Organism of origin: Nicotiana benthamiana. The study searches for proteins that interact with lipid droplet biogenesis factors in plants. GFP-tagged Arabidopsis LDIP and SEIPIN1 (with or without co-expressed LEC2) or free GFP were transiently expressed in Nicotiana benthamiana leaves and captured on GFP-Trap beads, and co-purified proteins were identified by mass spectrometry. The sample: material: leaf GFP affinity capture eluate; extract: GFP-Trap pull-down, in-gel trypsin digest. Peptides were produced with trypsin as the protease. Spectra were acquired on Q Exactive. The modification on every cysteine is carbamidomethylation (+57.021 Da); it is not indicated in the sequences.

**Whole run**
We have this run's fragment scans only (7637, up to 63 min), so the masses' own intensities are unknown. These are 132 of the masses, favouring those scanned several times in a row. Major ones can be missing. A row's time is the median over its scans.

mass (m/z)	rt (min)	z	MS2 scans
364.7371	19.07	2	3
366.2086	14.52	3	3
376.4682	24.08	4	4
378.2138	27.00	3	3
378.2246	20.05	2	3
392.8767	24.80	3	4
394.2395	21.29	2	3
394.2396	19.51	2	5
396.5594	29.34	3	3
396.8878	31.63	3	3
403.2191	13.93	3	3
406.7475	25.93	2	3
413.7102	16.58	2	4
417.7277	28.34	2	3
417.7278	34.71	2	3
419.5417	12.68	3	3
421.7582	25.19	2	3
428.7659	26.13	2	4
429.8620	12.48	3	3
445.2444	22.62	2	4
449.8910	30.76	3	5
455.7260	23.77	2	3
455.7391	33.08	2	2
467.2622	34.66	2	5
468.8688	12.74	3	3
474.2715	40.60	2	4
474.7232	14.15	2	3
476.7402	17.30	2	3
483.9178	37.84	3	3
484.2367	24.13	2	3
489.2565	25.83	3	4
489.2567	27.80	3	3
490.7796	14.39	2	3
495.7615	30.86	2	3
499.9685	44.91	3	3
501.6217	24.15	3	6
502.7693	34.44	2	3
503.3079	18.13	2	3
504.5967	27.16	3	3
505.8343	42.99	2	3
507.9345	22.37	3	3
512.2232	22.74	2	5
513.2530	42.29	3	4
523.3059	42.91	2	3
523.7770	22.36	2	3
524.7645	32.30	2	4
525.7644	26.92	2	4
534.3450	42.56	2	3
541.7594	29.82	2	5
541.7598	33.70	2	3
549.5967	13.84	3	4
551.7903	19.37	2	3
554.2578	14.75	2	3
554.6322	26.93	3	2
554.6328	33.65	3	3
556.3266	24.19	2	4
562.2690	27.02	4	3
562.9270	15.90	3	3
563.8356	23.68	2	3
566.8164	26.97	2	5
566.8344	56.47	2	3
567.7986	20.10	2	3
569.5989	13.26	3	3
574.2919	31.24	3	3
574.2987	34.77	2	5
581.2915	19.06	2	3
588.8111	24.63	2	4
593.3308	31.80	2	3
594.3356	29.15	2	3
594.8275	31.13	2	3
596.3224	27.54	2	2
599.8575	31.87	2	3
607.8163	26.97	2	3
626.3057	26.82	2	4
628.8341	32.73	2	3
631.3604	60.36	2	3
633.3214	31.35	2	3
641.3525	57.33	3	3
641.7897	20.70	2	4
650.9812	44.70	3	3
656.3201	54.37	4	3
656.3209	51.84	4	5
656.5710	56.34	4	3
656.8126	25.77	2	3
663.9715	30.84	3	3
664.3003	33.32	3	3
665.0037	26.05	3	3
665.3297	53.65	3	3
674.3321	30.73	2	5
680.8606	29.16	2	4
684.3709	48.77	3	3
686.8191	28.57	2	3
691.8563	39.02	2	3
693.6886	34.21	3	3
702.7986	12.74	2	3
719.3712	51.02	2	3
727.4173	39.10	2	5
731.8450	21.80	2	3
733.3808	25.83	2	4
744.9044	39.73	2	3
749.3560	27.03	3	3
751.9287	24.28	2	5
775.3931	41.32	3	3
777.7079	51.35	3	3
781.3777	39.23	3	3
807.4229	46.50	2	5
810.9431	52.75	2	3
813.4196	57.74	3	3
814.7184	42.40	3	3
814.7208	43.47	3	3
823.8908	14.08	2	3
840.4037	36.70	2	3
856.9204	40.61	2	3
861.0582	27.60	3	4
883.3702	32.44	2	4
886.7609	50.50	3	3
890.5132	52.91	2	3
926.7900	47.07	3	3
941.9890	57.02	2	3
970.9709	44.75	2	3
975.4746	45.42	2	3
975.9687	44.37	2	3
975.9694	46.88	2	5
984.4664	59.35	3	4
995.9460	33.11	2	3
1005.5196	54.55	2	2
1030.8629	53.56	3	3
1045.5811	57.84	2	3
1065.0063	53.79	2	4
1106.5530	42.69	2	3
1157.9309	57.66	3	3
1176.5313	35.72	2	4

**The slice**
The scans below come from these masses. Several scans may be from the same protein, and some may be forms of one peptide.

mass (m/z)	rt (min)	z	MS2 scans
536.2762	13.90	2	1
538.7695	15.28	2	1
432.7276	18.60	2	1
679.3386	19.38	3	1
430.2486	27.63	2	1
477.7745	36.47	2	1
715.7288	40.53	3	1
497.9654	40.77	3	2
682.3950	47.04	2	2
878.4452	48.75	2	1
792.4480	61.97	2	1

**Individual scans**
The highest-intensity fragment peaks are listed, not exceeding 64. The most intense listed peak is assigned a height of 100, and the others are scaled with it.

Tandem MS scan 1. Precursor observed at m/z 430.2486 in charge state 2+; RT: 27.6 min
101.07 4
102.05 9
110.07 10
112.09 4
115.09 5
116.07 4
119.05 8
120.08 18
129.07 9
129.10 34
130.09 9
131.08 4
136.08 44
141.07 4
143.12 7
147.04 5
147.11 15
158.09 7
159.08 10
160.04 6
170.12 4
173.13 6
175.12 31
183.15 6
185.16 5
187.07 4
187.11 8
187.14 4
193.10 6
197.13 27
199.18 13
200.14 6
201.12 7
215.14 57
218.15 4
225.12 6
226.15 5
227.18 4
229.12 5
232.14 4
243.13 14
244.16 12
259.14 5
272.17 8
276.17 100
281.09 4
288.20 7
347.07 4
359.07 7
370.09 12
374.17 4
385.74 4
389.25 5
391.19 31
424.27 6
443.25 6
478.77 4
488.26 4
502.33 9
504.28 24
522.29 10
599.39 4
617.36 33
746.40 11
Ranking:
#1 IEDLITR (very low)
#2 LEDLITR (very low)
#3 LEDIITR (very low)
#4 LEDLLTR (very low)
The I/L forms fit the peaks equally well.
Peak assignments (top candidate):
101.07 4 ?
102.05 9 imm E
110.07 10 ?
112.09 4 imm R-NH3
115.09 5 ?
116.07 4 ?
119.05 8 ?
120.08 18 ?
129.07 9 ?
129.10 34 ?
130.09 9 ?
131.08 4 ?
136.08 44 ?
141.07 4 ?
143.12 7 ?
147.04 5 ?
147.11 15 ?
158.09 7 y1-NH3
159.08 10 ?
160.04 6 ?
170.12 4 ?
173.13 6 ?
175.12 31 y1
183.15 6 ?
185.16 5 ?
187.07 4 ?
187.11 8 ?
187.14 4 ?
193.10 6 ?
197.13 27 ?
199.18 13 ?
200.14 6 ?
201.12 7 ?
215.14 57 a2
218.15 4 ?
225.12 6 b2-H2O
226.15 5 ?
227.18 4 ?
229.12 5 ?
232.14 4 ?
243.13 14 b2
244.16 12 ?
259.14 5 y2-NH3
272.17 8 ?
276.17 100 y2
281.09 4 ?
288.20 7 ?
347.07 4 ?
359.07 7 ?
370.09 12 ?
374.17 4 ?
385.74 4 ?
389.25 5 y3
391.19 31 ?
424.27 6 ?
443.25 6 internal DLIT
478.77 4 ?
488.26 4 ?
502.33 9 y4
504.28 24 ?
522.29 10 ?
599.39 4 ?
617.36 33 y5
746.40 11 y6

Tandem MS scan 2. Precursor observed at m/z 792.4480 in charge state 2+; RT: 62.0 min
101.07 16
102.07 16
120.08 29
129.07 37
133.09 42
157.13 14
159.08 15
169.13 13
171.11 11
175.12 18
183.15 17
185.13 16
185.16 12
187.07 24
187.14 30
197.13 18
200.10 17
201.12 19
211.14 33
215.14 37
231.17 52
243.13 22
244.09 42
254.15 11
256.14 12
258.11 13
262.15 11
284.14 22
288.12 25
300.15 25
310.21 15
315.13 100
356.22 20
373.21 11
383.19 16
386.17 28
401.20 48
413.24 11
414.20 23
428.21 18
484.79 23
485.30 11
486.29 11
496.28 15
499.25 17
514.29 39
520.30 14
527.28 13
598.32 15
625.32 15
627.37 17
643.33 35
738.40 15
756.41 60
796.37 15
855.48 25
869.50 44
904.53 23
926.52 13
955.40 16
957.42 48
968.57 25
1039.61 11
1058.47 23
Ranking:
#1 ITGEILEIVAGADALV (high)
Peak assignments:
101.07 16 ?
102.07 16 ?
120.08 29 ?
129.07 37 ?
133.09 42 ?
157.13 14 ?
159.08 15 ?
169.13 13 ?
171.11 11 ?
175.12 18 ?
183.15 17 ?
185.13 16 ?
185.16 12 ?
187.07 24 ?
187.14 30 a2
197.13 18 b2-H2O
200.10 17 internal AGA
201.12 19 ?
211.14 33 ?
215.14 37 b2
231.17 52 y2
243.13 22 ?
244.09 42 internal GAD
254.15 11 b3-H2O
256.14 12 ?
258.11 13 internal ADA
262.15 11 ?
284.14 22 ?
288.12 25 internal TGE
300.15 25 internal GEI
310.21 15 ?
315.13 100 internal AGAD
356.22 20 internal EIL
373.21 11 a4
383.19 16 b4-H2O
386.17 28 ?
401.20 48 b4
413.24 11 internal GEIL
414.20 23 ?
428.21 18 ?
484.79 23 ?
485.30 11 ?
486.29 11 a5
496.28 15 b5-H2O
499.25 17 ?
514.29 39 b5
520.30 14 ?
527.28 13 y6-H2O
598.32 15 y7-H2O
625.32 15 ?
627.37 17 b6
643.33 35 ?
738.40 15 b7-H2O
756.41 60 b7
796.37 15 ?
855.48 25 ?
869.50 44 b8
904.53 23 ?
926.52 13 ?
955.40 16 ?
957.42 48 ?
968.57 25 b9
1039.61 11 b10
1058.47 23 ?

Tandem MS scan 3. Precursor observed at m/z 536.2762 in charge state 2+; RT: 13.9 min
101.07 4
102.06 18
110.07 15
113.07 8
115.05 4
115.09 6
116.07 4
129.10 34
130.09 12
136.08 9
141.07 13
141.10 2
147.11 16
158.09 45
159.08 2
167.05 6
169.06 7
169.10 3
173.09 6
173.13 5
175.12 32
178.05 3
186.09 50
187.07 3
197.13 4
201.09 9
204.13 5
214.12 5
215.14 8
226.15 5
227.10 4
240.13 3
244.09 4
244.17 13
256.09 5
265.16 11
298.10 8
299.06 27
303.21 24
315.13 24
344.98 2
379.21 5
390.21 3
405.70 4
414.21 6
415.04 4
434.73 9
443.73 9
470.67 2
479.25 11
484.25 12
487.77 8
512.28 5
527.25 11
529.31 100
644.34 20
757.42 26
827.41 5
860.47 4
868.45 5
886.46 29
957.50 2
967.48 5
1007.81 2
Ranking:
#1 NAELDPEKR (high)
Peak assignments:
101.07 4 ?
102.06 18 imm E
110.07 15 ?
113.07 8 ?
115.05 4 ?
115.09 6 ?
116.07 4 ?
129.10 34 ?
130.09 12 ?
136.08 9 ?
141.07 13 ?
141.10 2 ?
147.11 16 ?
158.09 45 a2
159.08 2 ?
167.05 6 ?
169.06 7 b2-NH3
169.10 3 ?
173.09 6 internal AE-CO
173.13 5 ?
175.12 32 y1
178.05 3 ?
186.09 50 b2
187.07 3 ?
197.13 4 ?
201.09 9 internal AE
204.13 5 ?
214.12 5 ?
215.14 8 ?
226.15 5 ?
227.10 4 internal PE
240.13 3 ?
244.09 4 ?
244.17 13 ?
256.09 5 ?
265.16 11 y4 2+
298.10 8 b3-NH3
299.06 27 ?
303.21 24 y2
315.13 24 b3
344.98 2 ?
379.21 5 y6 2+
390.21 3 ?
405.70 4 ?
414.21 6 ?
415.04 4 ?
434.73 9 y7-H2O 2+
443.73 9 y7 2+
470.67 2 ?
479.25 11 y8 2+
484.25 12 ?
487.77 8 ?
512.28 5 y4-NH3
527.25 11 ?
529.31 100 y4
644.34 20 y5
757.42 26 y6
827.41 5 ?
860.47 4 ?
868.45 5 y7-H2O
886.46 29 y7
957.50 2 y8
967.48 5 ?
1007.81 2 ?

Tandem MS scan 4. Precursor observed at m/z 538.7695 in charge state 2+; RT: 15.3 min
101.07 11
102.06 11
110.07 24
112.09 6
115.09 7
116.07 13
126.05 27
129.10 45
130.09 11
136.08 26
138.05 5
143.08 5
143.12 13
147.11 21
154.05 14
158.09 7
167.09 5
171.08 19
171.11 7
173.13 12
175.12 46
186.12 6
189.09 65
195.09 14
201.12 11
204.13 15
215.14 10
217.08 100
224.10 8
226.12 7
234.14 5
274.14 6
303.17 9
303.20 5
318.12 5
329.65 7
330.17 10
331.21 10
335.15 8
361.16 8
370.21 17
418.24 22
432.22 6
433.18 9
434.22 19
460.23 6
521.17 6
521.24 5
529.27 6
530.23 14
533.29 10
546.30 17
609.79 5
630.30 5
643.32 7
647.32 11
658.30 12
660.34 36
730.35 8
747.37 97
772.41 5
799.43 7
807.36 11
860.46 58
Ranking:
#1 SELSNQSGVR (high)
Peak assignments:
101.07 11 imm Q
102.06 11 imm E
110.07 24 ?
112.09 6 imm R-NH3
115.09 7 ?
116.07 13 ?
126.05 27 ?
129.10 45 ?
130.09 11 ?
136.08 26 ?
138.05 5 ?
143.08 5 ?
143.12 13 ?
147.11 21 ?
154.05 14 ?
158.09 7 y1-NH3
167.09 5 ?
171.08 19 ?
171.11 7 ?
173.13 12 internal LS-CO
175.12 46 y1
186.12 6 ?
189.09 65 a2
195.09 14 ?
201.12 11 internal LS
204.13 15 ?
215.14 10 ?
217.08 100 b2
224.10 8 ?
226.12 7 ?
234.14 5 ?
274.14 6 ?
303.17 9 ?
303.20 5 ?
318.12 5 ?
329.65 7 ?
330.17 10 b3
331.21 10 y3
335.15 8 ?
361.16 8 ?
370.21 17 ?
418.24 22 y4
432.22 6 ?
433.18 9 ?
434.22 19 ?
460.23 6 ?
521.17 6 ?
521.24 5 ?
529.27 6 y5-NH3
530.23 14 ?
533.29 10 ?
546.30 17 y5
609.79 5 ?
630.30 5 ?
643.32 7 y6-NH3
647.32 11 ?
658.30 12 ?
660.34 36 y6
730.35 8 y7-NH3
747.37 97 y7
772.41 5 ?
799.43 7 ?
807.36 11 ?
860.46 58 y8

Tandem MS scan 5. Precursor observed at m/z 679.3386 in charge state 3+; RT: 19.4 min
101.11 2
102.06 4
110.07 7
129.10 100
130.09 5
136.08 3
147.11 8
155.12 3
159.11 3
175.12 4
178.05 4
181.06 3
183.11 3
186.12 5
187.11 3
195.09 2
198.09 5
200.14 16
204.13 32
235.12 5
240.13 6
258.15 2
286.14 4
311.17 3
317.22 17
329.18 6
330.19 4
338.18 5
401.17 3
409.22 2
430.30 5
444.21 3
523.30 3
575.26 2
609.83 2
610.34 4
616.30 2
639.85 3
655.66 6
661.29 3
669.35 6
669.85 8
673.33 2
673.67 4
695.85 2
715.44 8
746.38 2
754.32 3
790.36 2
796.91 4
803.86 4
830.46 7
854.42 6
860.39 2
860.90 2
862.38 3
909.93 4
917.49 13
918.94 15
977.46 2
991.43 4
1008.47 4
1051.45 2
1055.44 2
Ranking: no confident match

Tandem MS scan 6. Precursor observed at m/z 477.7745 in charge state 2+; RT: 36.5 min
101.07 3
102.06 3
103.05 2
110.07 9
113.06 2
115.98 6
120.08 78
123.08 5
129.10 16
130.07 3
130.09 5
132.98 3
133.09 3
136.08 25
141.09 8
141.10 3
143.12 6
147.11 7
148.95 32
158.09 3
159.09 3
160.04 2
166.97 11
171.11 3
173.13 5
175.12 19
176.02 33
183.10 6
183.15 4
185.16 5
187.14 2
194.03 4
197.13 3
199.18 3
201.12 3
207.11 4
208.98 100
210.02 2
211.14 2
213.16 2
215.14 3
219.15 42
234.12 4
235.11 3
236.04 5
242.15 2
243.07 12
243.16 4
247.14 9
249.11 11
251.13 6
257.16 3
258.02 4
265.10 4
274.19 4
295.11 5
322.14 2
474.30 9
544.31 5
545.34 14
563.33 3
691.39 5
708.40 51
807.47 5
Ranking:
#1 FVYASLVR (high)
Peak assignments:
101.07 3 ?
102.06 3 ?
103.05 2 ?
110.07 9 ?
113.06 2 ?
115.98 6 ?
120.08 78 imm F
123.08 5 ?
129.10 16 ?
130.07 3 ?
130.09 5 ?
132.98 3 ?
133.09 3 ?
136.08 25 imm Y
141.09 8 ?
141.10 3 ?
143.12 6 ?
147.11 7 ?
148.95 32 ?
158.09 3 y1-NH3
159.09 3 ?
160.04 2 ?
166.97 11 ?
171.11 3 ?
173.13 5 internal SL-CO
175.12 19 y1
176.02 33 ?
183.10 6 ?
183.15 4 ?
185.16 5 internal LV-CO
187.14 2 ?
194.03 4 ?
197.13 3 ?
199.18 3 ?
201.12 3 internal SL
207.11 4 ?
208.98 100 ?
210.02 2 ?
211.14 2 ?
213.16 2 internal LV
215.14 3 ?
219.15 42 a2
234.12 4 ?
235.11 3 ?
236.04 5 ?
242.15 2 ?
243.07 12 ?
243.16 4 ?
247.14 9 b2
249.11 11 ?
251.13 6 ?
257.16 3 y2-NH3
258.02 4 ?
265.10 4 ?
274.19 4 y2
295.11 5 ?
322.14 2 internal YAS
474.30 9 y4
544.31 5 ?
545.34 14 y5
563.33 3 ?
691.39 5 ?
708.40 51 y6
807.47 5 y7

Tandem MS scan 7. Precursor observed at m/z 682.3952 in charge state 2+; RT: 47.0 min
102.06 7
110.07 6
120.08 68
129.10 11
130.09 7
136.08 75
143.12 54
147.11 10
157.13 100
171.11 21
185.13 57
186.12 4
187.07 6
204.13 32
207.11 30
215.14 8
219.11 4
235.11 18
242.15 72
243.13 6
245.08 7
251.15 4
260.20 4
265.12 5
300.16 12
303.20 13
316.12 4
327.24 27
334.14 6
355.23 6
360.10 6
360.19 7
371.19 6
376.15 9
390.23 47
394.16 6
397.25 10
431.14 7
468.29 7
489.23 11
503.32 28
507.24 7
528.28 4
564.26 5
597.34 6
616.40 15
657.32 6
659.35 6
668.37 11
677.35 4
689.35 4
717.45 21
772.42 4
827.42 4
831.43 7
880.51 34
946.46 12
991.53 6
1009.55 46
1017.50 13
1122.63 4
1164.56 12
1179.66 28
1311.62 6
Ranking:
#1 ALGIEYTIISVGK (high)
Peak assignments:
102.06 7 imm E
110.07 6 ?
120.08 68 ?
129.10 11 y1-H2O
130.09 7 y1-NH3
136.08 75 imm Y
143.12 54 internal LG-CO
147.11 10 y1
157.13 100 a2
171.11 21 internal LG
185.13 57 b2
186.12 4 y2-H2O
187.07 6 ?
204.13 32 y2
207.11 30 ?
215.14 8 internal TI
219.11 4 ?
235.11 18 ?
242.15 72 b3
243.13 6 ?
245.08 7 ?
251.15 4 ?
260.20 4 ?
265.12 5 internal YT
300.16 12 internal GIE
303.20 13 y3
316.12 4 ?
327.24 27 a4
334.14 6 ?
355.23 6 b4
360.10 6 ?
360.19 7 ?
371.19 6 ?
376.15 9 internal EYT-H2O
390.23 47 y4
394.16 6 internal EYT
397.25 10 ?
431.14 7 ?
468.29 7 ?
489.23 11 ?
503.32 28 y5
507.24 7 internal IEYT
528.28 4 ?
564.26 5 ?
597.34 6 ?
616.40 15 y6
657.32 6 ?
659.35 6 ?
668.37 11 ?
677.35 4 ?
689.35 4 ?
717.45 21 y7
772.42 4 ?
827.42 4 ?
831.43 7 ?
880.51 34 y8
946.46 12 ?
991.53 6 ?
1009.55 46 y9
1017.50 13 ?
1122.63 4 y10
1164.56 12 ?
1179.66 28 y11
1311.62 6 ?

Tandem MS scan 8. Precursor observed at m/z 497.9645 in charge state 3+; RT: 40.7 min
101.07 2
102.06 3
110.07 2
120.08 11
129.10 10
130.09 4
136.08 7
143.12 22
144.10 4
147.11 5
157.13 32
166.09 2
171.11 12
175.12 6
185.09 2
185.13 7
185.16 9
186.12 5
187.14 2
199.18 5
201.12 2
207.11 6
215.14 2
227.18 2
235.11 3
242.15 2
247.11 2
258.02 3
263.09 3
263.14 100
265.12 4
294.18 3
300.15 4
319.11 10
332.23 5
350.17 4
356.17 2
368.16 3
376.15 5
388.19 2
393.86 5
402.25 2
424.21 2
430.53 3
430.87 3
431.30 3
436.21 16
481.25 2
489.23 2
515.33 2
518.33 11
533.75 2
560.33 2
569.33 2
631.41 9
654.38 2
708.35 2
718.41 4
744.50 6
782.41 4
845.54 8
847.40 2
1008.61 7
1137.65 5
Relative to scan 7, the neutral mass is about 128.10 Da heavier. Shared peaks include that scan's b2, b3 and y1. Shifted by that mass: scan 7's y2 to 332.23 (y3 here), y3 to 431.30 (y4 here), y4 to 518.33 (y5 here), y5 to 631.41 (y6 here), y6 to 744.50 (y7 here).
Ranking:
#1 ALGIEYTIISVGKK (high)
Peak assignments:
101.07 2 ?
102.06 3 imm E
110.07 2 ?
120.08 11 ?
129.10 10 y1-H2O
130.09 4 y1-NH3
136.08 7 imm Y
143.12 22 ?
144.10 4 ?
147.11 5 y1
157.13 32 a2
166.09 2 ?
171.11 12 ?
175.12 6 ?
185.09 2 ?
185.13 7 b2
185.16 9 ?
186.12 5 ?
187.14 2 ?
199.18 5 ?
201.12 2 ?
207.11 6 ?
215.14 2 ?
227.18 2 ?
235.11 3 ?
242.15 2 b3
247.11 2 ?
258.02 3 ?
263.09 3 ?
263.14 100 ?
265.12 4 ?
294.18 3 ?
300.15 4 internal GIE
319.11 10 ?
332.23 5 y3
350.17 4 ?
356.17 2 ?
368.16 3 ?
376.15 5 ?
388.19 2 ?
393.86 5 ?
402.25 2 ?
424.21 2 ?
430.53 3 ?
430.87 3 ?
431.30 3 y4
436.21 16 ?
481.25 2 ?
489.23 2 ?
515.33 2 ?
518.33 11 y5
533.75 2 ?
560.33 2 y10-H2O 2+
569.33 2 y10 2+
631.41 9 y6
654.38 2 y12 2+
708.35 2 ?
718.41 4 ?
744.50 6 y7
782.41 4 ?
845.54 8 y8
847.40 2 ?
1008.61 7 y9
1137.65 5 y10

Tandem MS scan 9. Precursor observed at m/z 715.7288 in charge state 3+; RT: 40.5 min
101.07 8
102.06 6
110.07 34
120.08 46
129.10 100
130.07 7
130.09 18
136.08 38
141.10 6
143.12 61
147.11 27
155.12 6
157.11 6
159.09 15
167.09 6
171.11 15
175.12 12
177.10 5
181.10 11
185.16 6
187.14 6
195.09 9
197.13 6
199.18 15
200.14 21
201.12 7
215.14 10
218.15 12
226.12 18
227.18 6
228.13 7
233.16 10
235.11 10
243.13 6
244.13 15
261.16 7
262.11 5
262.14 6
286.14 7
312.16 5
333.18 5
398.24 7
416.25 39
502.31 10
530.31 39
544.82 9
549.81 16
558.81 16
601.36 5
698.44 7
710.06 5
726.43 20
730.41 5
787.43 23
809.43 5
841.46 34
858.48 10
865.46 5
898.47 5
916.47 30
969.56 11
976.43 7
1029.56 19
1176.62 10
Ranking:
#1 RPYIPVDKFLEGSNLPTAK (high)
Peak assignments:
101.07 8 ?
102.06 6 imm E
110.07 34 ?
120.08 46 imm F
129.10 100 y1-H2O
130.07 7 ?
130.09 18 y1-NH3
136.08 38 imm Y
141.10 6 ?
143.12 61 ?
147.11 27 y1
155.12 6 ?
157.11 6 ?
159.09 15 ?
167.09 6 ?
171.11 15 ?
175.12 12 ?
177.10 5 ?
181.10 11 ?
185.16 6 ?
187.14 6 ?
195.09 9 ?
197.13 6 internal PV
199.18 15 ?
200.14 21 y2-H2O
201.12 7 y2-NH3
215.14 10 internal LE-CO
218.15 12 y2
226.12 18 ?
227.18 6 ?
228.13 7 internal NL
233.16 10 internal FL-CO
235.11 10 ?
243.13 6 internal LE
244.13 15 internal DK
261.16 7 internal FL
262.11 5 ?
262.14 6 ?
286.14 7 ?
312.16 5 internal PVD
333.18 5 ?
398.24 7 y4-H2O
416.25 39 y4
502.31 10 a4
530.31 39 b4
544.82 9 ?
549.81 16 b9-H2O 2+
558.81 16 b9 2+
601.36 5 ?
698.44 7 a6
710.06 5 precursor-NH3 3+
726.43 20 b6
730.41 5 y7
787.43 23 y8
809.43 5 ?
841.46 34 b7
858.48 10 ?
865.46 5 b15 2+
898.47 5 y9-H2O
916.47 30 y9
969.56 11 b8
976.43 7 ?
1029.56 19 y10
1176.62 10 y11

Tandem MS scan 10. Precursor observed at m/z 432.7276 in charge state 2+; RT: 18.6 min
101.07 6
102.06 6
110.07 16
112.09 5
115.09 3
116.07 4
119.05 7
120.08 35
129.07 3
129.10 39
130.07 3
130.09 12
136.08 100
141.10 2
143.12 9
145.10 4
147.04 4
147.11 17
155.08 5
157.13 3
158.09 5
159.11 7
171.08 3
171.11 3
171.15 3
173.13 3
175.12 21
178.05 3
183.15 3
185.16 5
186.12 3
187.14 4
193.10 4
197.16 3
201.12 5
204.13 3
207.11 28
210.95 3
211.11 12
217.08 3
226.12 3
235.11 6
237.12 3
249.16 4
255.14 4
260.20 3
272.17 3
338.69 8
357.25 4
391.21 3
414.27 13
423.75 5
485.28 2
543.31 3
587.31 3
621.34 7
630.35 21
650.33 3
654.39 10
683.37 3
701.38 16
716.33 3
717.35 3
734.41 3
Ranking:
#1 YASEGPLK (high)
Peak assignments:
101.07 6 ?
102.06 6 imm E
110.07 16 ?
112.09 5 ?
115.09 3 ?
116.07 4 ?
119.05 7 ?
120.08 35 ?
129.07 3 ?
129.10 39 y1-H2O
130.07 3 ?
130.09 12 y1-NH3
136.08 100 imm Y
141.10 2 ?
143.12 9 ?
145.10 4 ?
147.04 4 ?
147.11 17 y1
155.08 5 internal GP
157.13 3 ?
158.09 5 ?
159.11 7 ?
171.08 3 ?
171.11 3 ?
171.15 3 ?
173.13 3 ?
175.12 21 ?
178.05 3 ?
183.15 3 ?
185.16 5 ?
186.12 3 ?
187.14 4 ?
193.10 4 ?
197.16 3 ?
201.12 5 ?
204.13 3 ?
207.11 28 a2
210.95 3 ?
211.11 12 ?
217.08 3 internal SE
226.12 3 ?
235.11 6 b2
237.12 3 ?
249.16 4 ?
255.14 4 ?
260.20 3 y2
272.17 3 ?
338.69 8 ?
357.25 4 y3
391.21 3 ?
414.27 13 y4
423.75 5 ?
485.28 2 ?
543.31 3 y5
587.31 3 ?
621.34 7 ?
630.35 21 y6
650.33 3 ?
654.39 10 ?
683.37 3 y7-H2O
701.38 16 y7
716.33 3 ?
717.35 3 ?
734.41 3 ?

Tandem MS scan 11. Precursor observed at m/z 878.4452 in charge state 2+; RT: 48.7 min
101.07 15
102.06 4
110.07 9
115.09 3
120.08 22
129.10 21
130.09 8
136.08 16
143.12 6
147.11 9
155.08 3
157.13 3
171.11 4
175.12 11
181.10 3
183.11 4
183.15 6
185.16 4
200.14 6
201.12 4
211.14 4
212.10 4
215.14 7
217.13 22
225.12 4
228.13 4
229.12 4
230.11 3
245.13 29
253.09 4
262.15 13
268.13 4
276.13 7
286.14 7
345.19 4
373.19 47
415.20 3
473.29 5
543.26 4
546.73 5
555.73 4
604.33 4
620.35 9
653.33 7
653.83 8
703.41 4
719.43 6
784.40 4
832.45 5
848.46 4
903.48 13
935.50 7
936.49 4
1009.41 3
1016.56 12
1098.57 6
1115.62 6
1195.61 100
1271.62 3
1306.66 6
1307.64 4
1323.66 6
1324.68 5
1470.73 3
Ranking:
#1 STPFQPYSEVFGLQR (fairly high)
Peak assignments:
101.07 15 imm Q
102.06 4 imm E
110.07 9 ?
115.09 3 ?
120.08 22 imm F
129.10 21 ?
130.09 8 ?
136.08 16 imm Y
143.12 6 internal GL-CO
147.11 9 ?
155.08 3 ?
157.13 3 ?
171.11 4 internal GL
175.12 11 y1
181.10 3 ?
183.11 4 ?
183.15 6 ?
185.16 4 ?
200.14 6 ?
201.12 4 internal EV-CO
211.14 4 ?
212.10 4 ?
215.14 7 ?
217.13 22 internal PF-CO
225.12 4 ?
228.13 4 ?
229.12 4 internal EV
230.11 3 ?
245.13 29 internal PF
253.09 4 ?
262.15 13 ?
268.13 4 b3-H2O
276.13 7 internal FQ
286.14 7 b3
345.19 4 ?
373.19 47 internal PFQ
415.20 3 b4-H2O
473.29 5 y4
543.26 4 b5-H2O
546.73 5 ?
555.73 4 ?
604.33 4 ?
620.35 9 y5
653.33 7 y11-H2O 2+
653.83 8 y11-NH3 2+
703.41 4 ?
719.43 6 y6
784.40 4 y13 2+
832.45 5 ?
848.46 4 y7
903.48 13 ?
935.50 7 y8
936.49 4 ?
1009.41 3 ?
1016.56 12 ?
1098.57 6 y9
1115.62 6 ?
1195.61 100 y10
1271.62 3 ?
1306.66 6 y11-NH3
1307.64 4 ?
1323.66 6 y11
1324.68 5 ?
1470.73 3 y12

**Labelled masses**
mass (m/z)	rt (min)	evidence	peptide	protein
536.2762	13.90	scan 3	NAELDPEKR	Chlorophyll a-b binding protein, chloroplastic (A0A1U7Z0W2)
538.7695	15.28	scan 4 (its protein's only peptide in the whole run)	SELSNQSGVR	V-type proton ATPase subunit a (A0A1U7UST3) (rests on one peptide)
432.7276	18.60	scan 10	YASEGPLK	Glyceraldehyde-3-phosphate dehydrogenase (A0A1U7VVC4)
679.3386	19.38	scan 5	unknown	-
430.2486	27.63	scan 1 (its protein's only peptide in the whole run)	IEDLITR (I or L uncertain)	Cullin-1 (A0A1U7WKX4) (rests on one peptide)
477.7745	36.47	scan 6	FVYASLVR	Cytochrome b-c1 complex subunit Rieske-3, mitochondrial (P51133)
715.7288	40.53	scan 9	RPYIPVDKFLEGSNLPTAK	ATPC
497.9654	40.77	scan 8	ALGIEYTIISVGKK	a variant or close relative of ATPC
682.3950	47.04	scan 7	ALGIEYTIISVGK	a variant or close relative of ATPC
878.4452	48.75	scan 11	STPFQPYSEVFGLQR	Chlorophyll a-b binding protein, chloroplastic (A0A1U7Z0W2)
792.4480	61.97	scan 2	ITGEILEIVAGADALV	ATPC

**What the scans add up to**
- Scans 2, 7, 8 and 9: 4 peptides of ATP synthase gamma chain, chloroplastic (ATPC, P29790, Nicotiana tabacum) or of its close relatives.
- Scans 3 and 11: 2 peptides of Chlorophyll a-b binding protein, chloroplastic (LOC104249763, A0A1U7Z0W2, Nicotiana sylvestris). These scans cover residues 114-128 and 200-208 of its 284 residues.